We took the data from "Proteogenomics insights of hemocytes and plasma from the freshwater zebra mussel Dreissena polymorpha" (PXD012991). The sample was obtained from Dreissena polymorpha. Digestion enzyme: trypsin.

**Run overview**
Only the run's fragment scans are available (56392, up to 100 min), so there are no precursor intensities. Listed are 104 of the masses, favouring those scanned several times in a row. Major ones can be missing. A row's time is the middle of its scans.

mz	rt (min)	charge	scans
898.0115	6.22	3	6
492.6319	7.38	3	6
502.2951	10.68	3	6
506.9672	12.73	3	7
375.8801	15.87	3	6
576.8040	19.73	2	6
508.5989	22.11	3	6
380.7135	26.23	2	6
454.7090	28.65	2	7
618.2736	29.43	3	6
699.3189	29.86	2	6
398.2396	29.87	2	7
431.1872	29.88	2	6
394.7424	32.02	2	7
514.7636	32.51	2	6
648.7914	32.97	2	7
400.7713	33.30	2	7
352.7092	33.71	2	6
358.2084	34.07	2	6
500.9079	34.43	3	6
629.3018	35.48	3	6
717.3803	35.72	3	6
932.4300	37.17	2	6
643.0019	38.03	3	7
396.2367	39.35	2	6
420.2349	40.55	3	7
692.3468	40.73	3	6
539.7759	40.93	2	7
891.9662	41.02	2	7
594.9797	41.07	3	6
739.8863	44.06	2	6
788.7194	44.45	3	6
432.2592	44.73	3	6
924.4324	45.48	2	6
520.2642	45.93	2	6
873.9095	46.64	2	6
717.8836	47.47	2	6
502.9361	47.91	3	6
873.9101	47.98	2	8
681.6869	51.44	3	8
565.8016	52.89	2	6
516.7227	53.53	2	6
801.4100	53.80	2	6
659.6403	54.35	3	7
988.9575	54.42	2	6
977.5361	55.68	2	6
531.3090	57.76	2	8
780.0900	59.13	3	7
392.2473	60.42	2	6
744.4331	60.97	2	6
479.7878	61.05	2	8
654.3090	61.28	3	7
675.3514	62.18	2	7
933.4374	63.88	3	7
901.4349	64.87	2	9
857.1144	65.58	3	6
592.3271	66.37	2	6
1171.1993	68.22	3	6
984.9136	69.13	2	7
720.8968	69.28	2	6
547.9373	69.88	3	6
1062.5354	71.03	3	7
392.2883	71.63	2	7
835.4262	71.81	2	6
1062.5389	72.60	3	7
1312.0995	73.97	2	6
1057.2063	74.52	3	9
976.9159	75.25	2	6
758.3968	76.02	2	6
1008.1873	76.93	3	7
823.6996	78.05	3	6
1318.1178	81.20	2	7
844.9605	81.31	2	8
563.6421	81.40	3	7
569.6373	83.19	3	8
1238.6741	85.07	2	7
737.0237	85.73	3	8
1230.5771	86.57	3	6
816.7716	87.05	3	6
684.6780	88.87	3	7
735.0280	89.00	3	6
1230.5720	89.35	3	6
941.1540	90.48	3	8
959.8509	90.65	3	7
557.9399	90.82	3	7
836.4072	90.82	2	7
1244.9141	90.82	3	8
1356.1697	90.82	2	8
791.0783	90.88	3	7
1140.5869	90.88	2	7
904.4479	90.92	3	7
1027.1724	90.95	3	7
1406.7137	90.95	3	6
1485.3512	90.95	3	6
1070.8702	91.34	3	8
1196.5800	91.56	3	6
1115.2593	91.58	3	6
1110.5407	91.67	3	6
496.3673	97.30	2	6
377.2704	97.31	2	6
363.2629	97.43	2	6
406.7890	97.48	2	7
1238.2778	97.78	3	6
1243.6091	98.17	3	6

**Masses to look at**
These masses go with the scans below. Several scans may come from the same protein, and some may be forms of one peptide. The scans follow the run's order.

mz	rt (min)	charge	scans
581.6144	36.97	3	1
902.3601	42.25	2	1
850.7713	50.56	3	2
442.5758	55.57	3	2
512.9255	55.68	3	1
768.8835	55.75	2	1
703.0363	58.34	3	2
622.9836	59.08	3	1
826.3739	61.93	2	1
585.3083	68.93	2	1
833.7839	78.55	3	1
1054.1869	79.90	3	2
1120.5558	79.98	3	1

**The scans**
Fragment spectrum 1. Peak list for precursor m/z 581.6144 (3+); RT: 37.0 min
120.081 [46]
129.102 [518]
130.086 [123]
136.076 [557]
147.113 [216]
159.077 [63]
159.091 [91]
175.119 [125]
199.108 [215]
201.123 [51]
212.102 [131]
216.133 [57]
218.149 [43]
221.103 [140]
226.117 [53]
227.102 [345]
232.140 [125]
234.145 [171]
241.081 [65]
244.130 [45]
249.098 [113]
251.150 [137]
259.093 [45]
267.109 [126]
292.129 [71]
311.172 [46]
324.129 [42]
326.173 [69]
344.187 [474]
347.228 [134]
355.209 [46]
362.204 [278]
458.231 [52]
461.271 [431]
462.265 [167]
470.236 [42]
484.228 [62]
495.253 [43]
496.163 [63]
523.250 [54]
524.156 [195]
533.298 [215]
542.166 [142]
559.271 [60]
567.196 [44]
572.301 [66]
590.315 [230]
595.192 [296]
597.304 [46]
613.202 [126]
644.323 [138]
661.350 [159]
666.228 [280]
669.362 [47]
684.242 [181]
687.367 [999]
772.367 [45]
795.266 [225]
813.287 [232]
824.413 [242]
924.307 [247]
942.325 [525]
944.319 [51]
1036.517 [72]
Labelled peaks:
mz,ion
147.113,y1
234.145,y2
347.228,y3
533.298,y5
661.350,y6
824.413,y7
129.102,y1-H2O
130.086,y1-NH3
216.133,y2-H2O
644.323,y6-NH3
772.367,b8-H2O
136.076,Y immonium
Putative peptide: MDKSAVGTEYQADLSK - 0.90

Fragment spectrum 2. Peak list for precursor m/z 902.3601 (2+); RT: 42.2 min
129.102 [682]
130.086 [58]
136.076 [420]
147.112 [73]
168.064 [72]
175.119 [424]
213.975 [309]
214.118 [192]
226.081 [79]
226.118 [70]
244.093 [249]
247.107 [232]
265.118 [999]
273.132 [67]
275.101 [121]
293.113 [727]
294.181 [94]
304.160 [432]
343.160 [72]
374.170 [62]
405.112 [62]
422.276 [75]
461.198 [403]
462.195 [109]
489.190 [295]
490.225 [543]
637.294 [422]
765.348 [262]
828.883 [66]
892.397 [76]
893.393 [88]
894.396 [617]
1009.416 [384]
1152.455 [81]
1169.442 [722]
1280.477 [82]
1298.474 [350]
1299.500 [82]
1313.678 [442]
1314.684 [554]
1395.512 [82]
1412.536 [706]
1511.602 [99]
Labelled peaks:
mz,ion
175.119,y1
304.160,y2
490.225,y4
637.294,y5
765.348,y6
894.396,y7
1009.416,y8
1169.442,y9
1298.474,y10
1412.536,y11
1511.602,y12
293.113,b2
1280.477,y10-H2O
1395.512,y11-NH3
275.101,b2-H2O
374.170,b3-H2O
489.190,b4-NH3
265.118,a2
214.118,int. VN
226.081,int. NE-H2O
244.093,int. NE
343.160,int. VNE
462.195,int. EQFG
136.076,Y immonium
Putative peptide: EYVNEC[Carbamidomethyl]DEQFGEER - 0.99
Protein: ubiquitinyl hydrolase 1 (DPMN_141153, A0A9D4GCV2)

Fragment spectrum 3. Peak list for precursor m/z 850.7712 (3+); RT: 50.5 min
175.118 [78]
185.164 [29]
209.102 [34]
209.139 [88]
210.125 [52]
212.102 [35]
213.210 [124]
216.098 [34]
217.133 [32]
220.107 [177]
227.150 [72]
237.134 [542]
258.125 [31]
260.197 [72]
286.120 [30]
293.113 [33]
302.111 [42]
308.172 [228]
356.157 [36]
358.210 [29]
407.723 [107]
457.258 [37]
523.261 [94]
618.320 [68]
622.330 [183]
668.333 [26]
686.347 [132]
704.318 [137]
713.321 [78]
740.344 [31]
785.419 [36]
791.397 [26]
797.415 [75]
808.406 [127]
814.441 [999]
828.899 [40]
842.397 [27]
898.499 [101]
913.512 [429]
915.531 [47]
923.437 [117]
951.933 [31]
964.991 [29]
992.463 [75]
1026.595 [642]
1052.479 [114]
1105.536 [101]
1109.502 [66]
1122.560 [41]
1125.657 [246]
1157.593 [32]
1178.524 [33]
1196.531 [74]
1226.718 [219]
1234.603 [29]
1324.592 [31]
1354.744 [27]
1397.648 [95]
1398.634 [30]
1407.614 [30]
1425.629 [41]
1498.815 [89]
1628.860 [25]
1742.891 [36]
Labelled peaks:
mz,ion
618.320,y5
814.441,y7
407.723,y7 2+
913.512,y8
457.258,y8 2+
1026.595,y9
1125.657,y10
1226.718,y11
1498.815,y14
1742.891,y16
964.991,y17 2+
1157.593,y22 2+
237.134,b2
308.172,b3
523.261,b6
622.330,b7
808.406,b8
923.437,b9
1052.479,b10
1109.502,b11
1196.531,b12
1324.592,b13
1425.629,b14
713.321,b14 2+
797.415,y7-NH3
1178.524,b12-H2O
1407.614,b14-H2O
704.318,b14-H2O 2+
209.139,a2
1397.648,a14
209.102,int. HA
216.098,int. SQ
302.111,int. WD
668.333,int. PVREGE
Putative peptide: VHATGGVWDEGSQTVIVPVREGEK - 0.99
Protein: C1q domain-containing protein (DPMN_087545, A0A9D4KSK7)

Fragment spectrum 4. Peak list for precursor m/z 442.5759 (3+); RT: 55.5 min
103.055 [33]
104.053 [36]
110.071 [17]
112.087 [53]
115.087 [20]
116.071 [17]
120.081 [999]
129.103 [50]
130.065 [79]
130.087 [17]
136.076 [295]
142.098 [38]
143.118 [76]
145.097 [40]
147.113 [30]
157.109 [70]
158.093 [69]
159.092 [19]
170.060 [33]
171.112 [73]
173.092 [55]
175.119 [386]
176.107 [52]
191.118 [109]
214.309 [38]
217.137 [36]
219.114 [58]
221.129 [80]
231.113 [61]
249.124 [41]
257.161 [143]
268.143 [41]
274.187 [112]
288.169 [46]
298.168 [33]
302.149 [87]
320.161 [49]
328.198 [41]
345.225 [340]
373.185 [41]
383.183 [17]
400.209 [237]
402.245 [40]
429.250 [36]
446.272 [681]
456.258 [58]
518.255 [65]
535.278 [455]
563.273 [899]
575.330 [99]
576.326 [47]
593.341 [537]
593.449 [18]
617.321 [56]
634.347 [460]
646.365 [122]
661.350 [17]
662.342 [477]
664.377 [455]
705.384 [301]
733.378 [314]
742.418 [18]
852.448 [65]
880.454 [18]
Labelled peaks:
mz,ion
175.119,y1
274.187,y2
345.225,y3
446.272,y4
593.341,y5
664.377,y6
400.209,b3
563.273,b4
662.342,b5
733.378,b6
880.454,b7
157.109,y1-H2O
158.093,y1-NH3
257.161,y2-NH3
328.198,y3-NH3
429.250,y4-NH3
575.330,y5-H2O
288.169,y5-H2O 2+
646.365,y6-H2O
383.183,b3-NH3
518.255,b9-NH3 2+
535.278,a4
634.347,a5
705.384,a6
852.448,a7
143.118,int. VA-CO
145.097,int. TA-CO
171.112,int. VA
173.092,int. TA
191.118,int. AF-CO
219.114,int. AF
221.129,int. FT-CO
231.113,int. FT-H2O
249.124,int. FT
320.161,int. GYV
112.087,R-NH3 immonium
120.081,F immonium
136.076,Y immonium
159.092,W immonium
Putative peptide: RWGYVAFTAVR - 0.99
Protein: C1q domain-containing protein (DPMN_087545, A0A9D4KSK7)

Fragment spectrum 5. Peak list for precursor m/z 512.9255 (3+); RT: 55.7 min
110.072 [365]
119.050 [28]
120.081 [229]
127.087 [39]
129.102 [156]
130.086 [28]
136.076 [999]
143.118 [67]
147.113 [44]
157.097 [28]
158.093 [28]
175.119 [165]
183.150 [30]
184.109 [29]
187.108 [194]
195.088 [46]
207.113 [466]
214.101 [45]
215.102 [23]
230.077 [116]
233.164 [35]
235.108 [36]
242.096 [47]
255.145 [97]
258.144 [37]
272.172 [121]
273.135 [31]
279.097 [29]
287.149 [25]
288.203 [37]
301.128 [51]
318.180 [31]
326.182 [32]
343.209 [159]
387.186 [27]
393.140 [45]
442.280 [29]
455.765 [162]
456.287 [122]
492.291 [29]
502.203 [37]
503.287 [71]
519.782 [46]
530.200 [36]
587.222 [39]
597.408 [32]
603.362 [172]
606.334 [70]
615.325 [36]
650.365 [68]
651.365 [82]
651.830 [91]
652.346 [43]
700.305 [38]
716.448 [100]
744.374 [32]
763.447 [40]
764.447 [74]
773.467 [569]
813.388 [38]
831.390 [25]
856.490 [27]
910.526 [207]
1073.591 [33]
Labelled peaks:
mz,ion
175.119,y1
272.172,y2
343.209,y3
603.362,y5
716.448,y6
773.467,y7
910.526,y8
455.765,y8 2+
1073.591,y9
651.830,y11 2+
235.108,b2
158.093,y1-NH3
255.145,y2-NH3
326.182,y3-NH3
207.113,a2
195.088,int. HG
230.077,int. DN
273.135,int. YH-CO
279.097,int. YD
301.128,int. YH
318.180,int. GLF
393.140,int. YDN
530.200,int. DNYH
110.072,H immonium
120.081,F immonium
136.076,Y immonium
Putative peptide: AYDNYHGLFIAPR - 0.99
Protein: C1q domain-containing protein (DPMN_087545, A0A9D4KSK7)

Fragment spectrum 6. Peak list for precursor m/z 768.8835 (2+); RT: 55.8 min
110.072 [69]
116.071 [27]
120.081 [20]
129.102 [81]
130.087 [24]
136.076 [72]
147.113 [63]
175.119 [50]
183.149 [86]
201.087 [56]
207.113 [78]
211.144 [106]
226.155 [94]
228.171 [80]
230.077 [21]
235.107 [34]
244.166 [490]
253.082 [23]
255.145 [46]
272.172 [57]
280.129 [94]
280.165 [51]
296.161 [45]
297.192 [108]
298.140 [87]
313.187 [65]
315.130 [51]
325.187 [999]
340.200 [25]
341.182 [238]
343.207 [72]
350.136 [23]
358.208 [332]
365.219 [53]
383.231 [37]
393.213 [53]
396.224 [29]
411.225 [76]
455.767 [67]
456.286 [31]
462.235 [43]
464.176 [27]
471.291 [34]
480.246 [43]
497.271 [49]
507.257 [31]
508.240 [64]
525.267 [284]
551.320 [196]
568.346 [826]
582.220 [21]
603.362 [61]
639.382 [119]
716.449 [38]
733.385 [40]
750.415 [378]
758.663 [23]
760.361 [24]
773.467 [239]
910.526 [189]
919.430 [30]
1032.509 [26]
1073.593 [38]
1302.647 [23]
Same neutral mass as scan 5, at another charge and at about the same time. Recurring here: that scan's y2, y3, y5, y6, y7, y8, y8 2+ and y9.
Labelled peaks:
mz,ion
175.119,y1
272.172,y2
343.207,y3
456.286,y4
603.362,y5
716.449,y6
773.467,y7
910.526,y8
455.767,y8 2+
1073.593,y9
1302.647,y11
235.107,b2
350.136,b3
464.176,b4
255.145,y2-NH3
207.113,a2
760.361,prec-NH3 2+
110.072,H immonium
120.081,F immonium
136.076,Y immonium
Putative peptide: AYDNYHGLFIAPR - 0.99
Protein: C1q domain-containing protein (DPMN_087545, A0A9D4KSK7)

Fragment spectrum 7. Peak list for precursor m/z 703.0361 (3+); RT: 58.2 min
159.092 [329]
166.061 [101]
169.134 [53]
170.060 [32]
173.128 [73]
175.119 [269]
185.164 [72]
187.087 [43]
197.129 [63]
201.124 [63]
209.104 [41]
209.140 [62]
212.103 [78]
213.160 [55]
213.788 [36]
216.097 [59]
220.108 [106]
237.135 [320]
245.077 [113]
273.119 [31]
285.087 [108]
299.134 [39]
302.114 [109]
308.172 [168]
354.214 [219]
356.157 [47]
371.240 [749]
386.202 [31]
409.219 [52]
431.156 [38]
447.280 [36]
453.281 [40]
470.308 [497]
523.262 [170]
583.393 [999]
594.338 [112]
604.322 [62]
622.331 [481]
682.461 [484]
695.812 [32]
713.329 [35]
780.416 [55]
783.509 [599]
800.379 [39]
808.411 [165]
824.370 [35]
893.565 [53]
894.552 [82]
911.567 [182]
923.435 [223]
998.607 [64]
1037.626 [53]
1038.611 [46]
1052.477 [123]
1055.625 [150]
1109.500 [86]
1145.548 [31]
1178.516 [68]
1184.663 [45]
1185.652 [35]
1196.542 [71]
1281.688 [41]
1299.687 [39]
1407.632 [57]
Compared with scan 3, this peptide measures about 443.21 Da lighter. Recurring here: that scan's b6, b7, b8, b9, b10, b11, b12 and b14 2+. Shifted by that mass: scan 3's y5 to 175.119 (y1 here), y7 to 371.240 (y3 here), y8 to 470.308 (y4 here), y9 to 583.393 (y5 here), y10 to 682.461 (y6 here).
Labelled peaks:
mz,ion
175.119,y1
371.240,y3
470.308,y4
583.393,y5
682.461,y6
783.509,y7
911.567,y8
998.607,y9
1055.625,y10
1184.663,y11
1299.687,y12
237.135,b2
308.172,b3
409.219,b4
523.262,b6
622.331,b7
808.411,b8
923.435,b9
1052.477,b10
1109.500,b11
1196.542,b12
713.329,b14 2+
354.214,y3-NH3
453.281,y4-NH3
447.280,y8-H2O 2+
1281.688,y12-H2O
604.322,b7-H2O
1178.516,b12-H2O
1407.632,b14-H2O
209.140,a2
594.338,a7
780.416,a8
169.134,int. VP-CO
173.128,int. TV-CO
185.164,int. VI-CO
197.129,int. VP
201.124,int. TV
209.104,int. HA
213.160,int. VI
216.097,int. SQ
245.077,int. DE
273.119,int. GSQ
302.114,int. WD
431.156,int. WDE
159.092,W immonium
Putative peptide: VHATGGVWDEGSQTVIVPVR - 0.99
Protein: C1q domain-containing protein (DPMN_087545, A0A9D4KSK7)

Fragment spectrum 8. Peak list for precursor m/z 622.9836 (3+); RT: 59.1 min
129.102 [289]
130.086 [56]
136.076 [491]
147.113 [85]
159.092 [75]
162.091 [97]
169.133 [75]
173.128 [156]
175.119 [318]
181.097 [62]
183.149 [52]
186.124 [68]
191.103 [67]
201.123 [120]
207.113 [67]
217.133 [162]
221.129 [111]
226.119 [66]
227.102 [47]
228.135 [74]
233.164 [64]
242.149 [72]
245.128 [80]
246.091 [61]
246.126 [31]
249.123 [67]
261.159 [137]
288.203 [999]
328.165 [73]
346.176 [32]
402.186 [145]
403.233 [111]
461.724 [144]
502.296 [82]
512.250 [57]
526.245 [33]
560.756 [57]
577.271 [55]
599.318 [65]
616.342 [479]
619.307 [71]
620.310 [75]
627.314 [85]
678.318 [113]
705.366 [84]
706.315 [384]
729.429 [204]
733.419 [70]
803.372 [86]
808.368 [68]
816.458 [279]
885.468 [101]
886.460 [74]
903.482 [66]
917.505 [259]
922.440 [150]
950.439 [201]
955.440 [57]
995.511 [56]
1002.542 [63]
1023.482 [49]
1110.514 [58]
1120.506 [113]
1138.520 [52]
Labelled peaks:
mz,ion
175.119,y1
288.203,y2
403.233,y3
502.296,y4
616.342,y5
729.429,y6
816.458,y7
917.505,y8
577.271,b4
706.315,b5
803.372,b6
402.186,b6 2+
950.439,b7
526.245,b8 2+
1138.520,b9
599.318,y5-NH3
1120.506,b9-H2O
560.756,b9-H2O 2+
678.318,a5
922.440,a7
1110.514,a9
173.128,int. SL-CO
201.123,int. SL
217.133,int. PF-CO
221.129,int. FT-CO
227.102,int. EP
228.135,int. LN
245.128,int. PF
249.123,int. FT
328.165,int. PFT-H2O
346.176,int. PFT
512.250,int. REEP
136.076,Y immonium
Putative peptide: YQREEPFTSLNVDIR - 0.99
Protein: ubiquitinyl hydrolase 1 (DPMN_141153, A0A9D4GCV2)

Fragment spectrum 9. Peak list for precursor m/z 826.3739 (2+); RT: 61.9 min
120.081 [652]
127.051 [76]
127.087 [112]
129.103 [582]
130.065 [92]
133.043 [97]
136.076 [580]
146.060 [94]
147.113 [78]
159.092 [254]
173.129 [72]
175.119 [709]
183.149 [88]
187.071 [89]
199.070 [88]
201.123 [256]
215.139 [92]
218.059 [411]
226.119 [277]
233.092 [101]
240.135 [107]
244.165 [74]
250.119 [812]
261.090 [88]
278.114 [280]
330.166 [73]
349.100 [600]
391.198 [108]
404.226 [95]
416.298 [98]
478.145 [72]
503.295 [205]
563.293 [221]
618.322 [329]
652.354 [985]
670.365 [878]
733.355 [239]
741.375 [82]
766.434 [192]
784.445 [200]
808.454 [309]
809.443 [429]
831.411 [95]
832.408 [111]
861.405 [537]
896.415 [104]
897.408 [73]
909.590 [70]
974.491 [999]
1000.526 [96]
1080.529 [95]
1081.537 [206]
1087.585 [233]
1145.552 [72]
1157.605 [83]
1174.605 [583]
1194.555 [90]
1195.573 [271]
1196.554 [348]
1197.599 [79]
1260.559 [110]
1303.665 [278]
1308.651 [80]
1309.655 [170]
Labelled peaks:
mz,ion
175.119,y1
404.226,y3
503.295,y4
618.322,y5
733.355,y6
861.405,y7
974.491,y8
1087.585,y9
1174.605,y10
1303.665,y11
218.059,b2
349.100,b3
478.145,b4
133.043,a1
330.166,int. ESI
Putative peptide: C[Carbamidomethyl]GMESIIQDDVTQR - 0.99
Protein: Phospholipid/glycerol acyltransferase domain-containing protein (DPMN_098181, A0A9D4LEP3)

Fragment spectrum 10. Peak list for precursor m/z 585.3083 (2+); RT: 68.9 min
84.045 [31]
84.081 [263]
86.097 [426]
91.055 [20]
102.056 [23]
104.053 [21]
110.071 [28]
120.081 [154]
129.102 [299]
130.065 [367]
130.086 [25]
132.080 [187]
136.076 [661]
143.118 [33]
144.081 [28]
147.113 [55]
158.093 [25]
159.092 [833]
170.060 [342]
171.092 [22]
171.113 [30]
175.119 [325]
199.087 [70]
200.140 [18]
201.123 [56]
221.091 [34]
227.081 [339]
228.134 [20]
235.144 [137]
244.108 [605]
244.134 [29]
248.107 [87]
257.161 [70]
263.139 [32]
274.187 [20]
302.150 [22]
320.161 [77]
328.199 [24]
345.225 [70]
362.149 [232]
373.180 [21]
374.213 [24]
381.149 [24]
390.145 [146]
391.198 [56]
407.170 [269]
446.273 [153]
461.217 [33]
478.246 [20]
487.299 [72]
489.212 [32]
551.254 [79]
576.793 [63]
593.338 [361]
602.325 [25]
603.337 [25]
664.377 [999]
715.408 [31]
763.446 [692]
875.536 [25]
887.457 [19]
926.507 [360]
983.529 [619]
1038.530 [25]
Relative to scan 4, the neutral mass is about 156.10 Da lighter. Recurring here: scan 4's y1, y2, y3, y4, y5 and y6. Shifted by that mass: that scan's b3 to 244.108 (b2 here), b4 to 407.170 (b3 here).
Labelled peaks:
mz,ion
175.119,y1
274.187,y2
345.225,y3
446.273,y4
593.338,y5
664.377,y6
763.446,y7
926.507,y8
983.529,y9
244.108,b2
407.170,b3
158.093,y1-NH3
257.161,y2-NH3
328.199,y3-NH3
576.793,prec-NH3 2+
143.118,int. VA-CO
171.113,int. VA
221.091,int. GY
235.144,int. YV-CO
263.139,int. YV
320.161,int. GYV
391.198,int. GYVA
120.081,F immonium
136.076,Y immonium
159.092,W immonium
Putative peptide: WGYVAFTAVR - 0.99
Protein: C1q domain-containing protein (DPMN_087545, A0A9D4KSK7)

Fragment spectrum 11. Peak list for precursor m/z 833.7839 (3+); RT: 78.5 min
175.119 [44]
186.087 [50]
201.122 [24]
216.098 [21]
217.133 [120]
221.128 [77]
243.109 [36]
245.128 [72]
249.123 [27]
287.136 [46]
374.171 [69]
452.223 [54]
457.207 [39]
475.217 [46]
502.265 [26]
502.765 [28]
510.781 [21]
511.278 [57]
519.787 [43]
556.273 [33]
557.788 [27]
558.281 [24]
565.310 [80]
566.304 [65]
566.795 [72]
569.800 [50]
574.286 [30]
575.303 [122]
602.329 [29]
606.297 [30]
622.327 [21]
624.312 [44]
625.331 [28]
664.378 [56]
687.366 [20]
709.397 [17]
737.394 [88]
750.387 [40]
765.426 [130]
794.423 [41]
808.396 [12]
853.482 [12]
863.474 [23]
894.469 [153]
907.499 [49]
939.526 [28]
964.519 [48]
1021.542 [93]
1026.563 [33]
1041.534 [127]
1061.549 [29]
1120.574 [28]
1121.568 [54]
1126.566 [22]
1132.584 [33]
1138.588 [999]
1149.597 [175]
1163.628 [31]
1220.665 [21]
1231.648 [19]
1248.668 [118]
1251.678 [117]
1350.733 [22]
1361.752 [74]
Labelled peaks:
mz,ion
175.119,y1
452.223,y3
565.310,y4
664.378,y5
765.426,y6
894.469,y7
1041.534,y8
1138.588,y9
569.800,y9 2+
1251.678,y10
1350.733,y11
186.087,b2
287.136,b3
624.312,b6
737.394,b7
794.423,b8
907.499,b9
1021.542,b10
511.278,b10 2+
1149.597,b11
575.303,b11 2+
1248.668,b12
1361.752,b13
1120.574,y9-H2O
1121.568,y9-NH3
606.297,b6-H2O
502.265,b10-H2O 2+
502.765,b10-NH3 2+
1132.584,b11-NH3
566.304,b11-H2O 2+
566.795,b11-NH3 2+
1231.648,b12-NH3
709.397,a7
201.122,int. LS
216.098,int. NT
217.133,int. PF-CO
243.109,int. NQ
245.128,int. PF
374.171,int. PFE
475.217,int. PFET
574.286,int. PFETV
Putative peptide: ANTLSHIGLNQVIPFETVIYNR - 0.99
Protein: C1q domain-containing protein (DPMN_087545, A0A9D4KSK7)

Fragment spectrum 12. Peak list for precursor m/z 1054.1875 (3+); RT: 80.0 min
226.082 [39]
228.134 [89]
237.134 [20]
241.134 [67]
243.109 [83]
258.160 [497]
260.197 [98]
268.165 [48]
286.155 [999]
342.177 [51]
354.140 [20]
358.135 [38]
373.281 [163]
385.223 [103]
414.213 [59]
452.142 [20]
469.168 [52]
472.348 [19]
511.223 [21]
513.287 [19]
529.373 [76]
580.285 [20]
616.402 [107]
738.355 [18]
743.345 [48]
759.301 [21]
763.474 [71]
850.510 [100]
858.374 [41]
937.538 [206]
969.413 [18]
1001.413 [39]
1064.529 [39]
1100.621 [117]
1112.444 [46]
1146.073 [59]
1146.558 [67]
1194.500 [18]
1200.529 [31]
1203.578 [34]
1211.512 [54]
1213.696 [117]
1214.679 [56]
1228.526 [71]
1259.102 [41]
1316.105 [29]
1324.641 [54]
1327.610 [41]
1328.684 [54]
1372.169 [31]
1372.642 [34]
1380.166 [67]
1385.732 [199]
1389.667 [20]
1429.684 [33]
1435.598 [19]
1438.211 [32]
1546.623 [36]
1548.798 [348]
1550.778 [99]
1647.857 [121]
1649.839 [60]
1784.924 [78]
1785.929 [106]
Labelled peaks:
mz,ion
260.197,y2
373.281,y3
472.348,y4
529.373,y5
616.402,y6
763.474,y7
850.510,y8
937.538,y9
1213.696,y11
1385.732,y13
1548.798,y14
1647.857,y15
1784.924,y16
1064.529,y19 2+
1146.073,y20 2+
1203.578,y21 2+
1324.641,y23 2+
1438.211,y25 2+
286.155,b2
385.223,b3
513.287,b4
1259.102,y22-NH3 2+
1316.105,y23-NH3 2+
1380.166,y24-NH3 2+
1429.684,y25-NH3 2+
738.355,b6-NH3
258.160,a2
228.134,int. VQ
237.134,int. HV
243.109,int. QN
342.177,int. VQN
358.135,int. NQD
414.213,int. WVQ
1785.929,y16 isotope
Putative peptide: VWVQNQDYTNQHVYGDLYSSFSGVLLK - 0.99
Protein: C1q domain-containing protein (DPMN_087545, A0A9D4KSK7)

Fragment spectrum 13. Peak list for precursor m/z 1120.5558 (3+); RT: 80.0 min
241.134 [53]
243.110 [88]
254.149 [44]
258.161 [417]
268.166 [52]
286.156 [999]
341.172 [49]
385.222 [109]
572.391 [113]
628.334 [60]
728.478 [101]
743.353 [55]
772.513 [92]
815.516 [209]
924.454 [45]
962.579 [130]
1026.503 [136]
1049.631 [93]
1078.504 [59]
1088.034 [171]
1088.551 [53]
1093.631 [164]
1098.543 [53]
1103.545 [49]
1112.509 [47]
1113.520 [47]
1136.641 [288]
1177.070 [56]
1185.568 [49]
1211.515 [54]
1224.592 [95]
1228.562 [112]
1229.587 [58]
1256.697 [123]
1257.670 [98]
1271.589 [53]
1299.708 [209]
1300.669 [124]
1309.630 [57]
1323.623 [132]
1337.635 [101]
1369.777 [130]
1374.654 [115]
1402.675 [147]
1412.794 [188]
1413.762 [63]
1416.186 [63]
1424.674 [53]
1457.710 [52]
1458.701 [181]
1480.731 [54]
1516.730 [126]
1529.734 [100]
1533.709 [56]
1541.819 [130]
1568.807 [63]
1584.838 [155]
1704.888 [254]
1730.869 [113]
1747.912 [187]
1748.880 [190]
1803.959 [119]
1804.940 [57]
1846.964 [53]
Labelled peaks:
mz,ion
572.391,y4
728.478,y6
815.516,y7
962.579,y8
1136.641,y10
1299.708,y11
1412.794,y12
1584.838,y14
1747.912,y15
1846.964,y16
286.156,b2
385.222,b3
1112.509,b18 2+
1730.869,y15-NH3
258.161,a2
243.110,int. QN
Putative peptide: VWVQNQDYTNQHVYGDLYSSFSGVLLK[Carbamyl]R - 0.40
Protein: C1q domain-containing protein (DPMN_087545, A0A9D4KSK7), if the peptide is right

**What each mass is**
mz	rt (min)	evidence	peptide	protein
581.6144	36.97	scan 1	MDKSAVGTEYQADLSK	-
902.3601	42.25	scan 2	EYVNEC[Carbamidomethyl]DEQFGEER	ubiquitinyl hydrolase 1 (A0A9D4GCV2)
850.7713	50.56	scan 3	VHATGGVWDEGSQTVIVPVREGEK	C1q domain-containing protein (A0A9D4KSK7)
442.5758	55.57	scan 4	RWGYVAFTAVR	C1q domain-containing protein (A0A9D4KSK7)
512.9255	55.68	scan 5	AYDNYHGLFIAPR	C1q domain-containing protein (A0A9D4KSK7)
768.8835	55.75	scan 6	AYDNYHGLFIAPR	C1q domain-containing protein (A0A9D4KSK7)
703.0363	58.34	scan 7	VHATGGVWDEGSQTVIVPVR	C1q domain-containing protein (A0A9D4KSK7)
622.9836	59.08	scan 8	YQREEPFTSLNVDIR	ubiquitinyl hydrolase 1 (A0A9D4GCV2)
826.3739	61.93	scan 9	C[Carbamidomethyl]GMESIIQDDVTQR	Phospholipid/glycerol acyltransferase domain-containing protein (A0A9D4LEP3)
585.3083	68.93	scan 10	WGYVAFTAVR	C1q domain-containing protein (A0A9D4KSK7)
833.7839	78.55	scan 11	ANTLSHIGLNQVIPFETVIYNR	C1q domain-containing protein (A0A9D4KSK7)
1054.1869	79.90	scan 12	VWVQNQDYTNQHVYGDLYSSFSGVLLK	C1q domain-containing protein (A0A9D4KSK7)
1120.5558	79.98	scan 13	VWVQNQDYTNQHVYGDLYSSFSGVLLK[Carbamyl]R (only a guess)	C1q domain-containing protein (A0A9D4KSK7), if the peptide is right

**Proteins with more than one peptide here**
- Scans 2 and 8: 2 peptides of ubiquitinyl hydrolase 1 (DPMN_141153, A0A9D4GCV2). These scans cover residues 882-895 and 1733-1747 of its 2545 residues.
- Scans 3, 4, 5, 6, 7, 10, 11 and 12: 7 peptides of C1q domain-containing protein (DPMN_087545, A0A9D4KSK7). These scans cover residues 90-122, 125-137 and 170-220 of its 222 residues. Scan 13 may belong here too.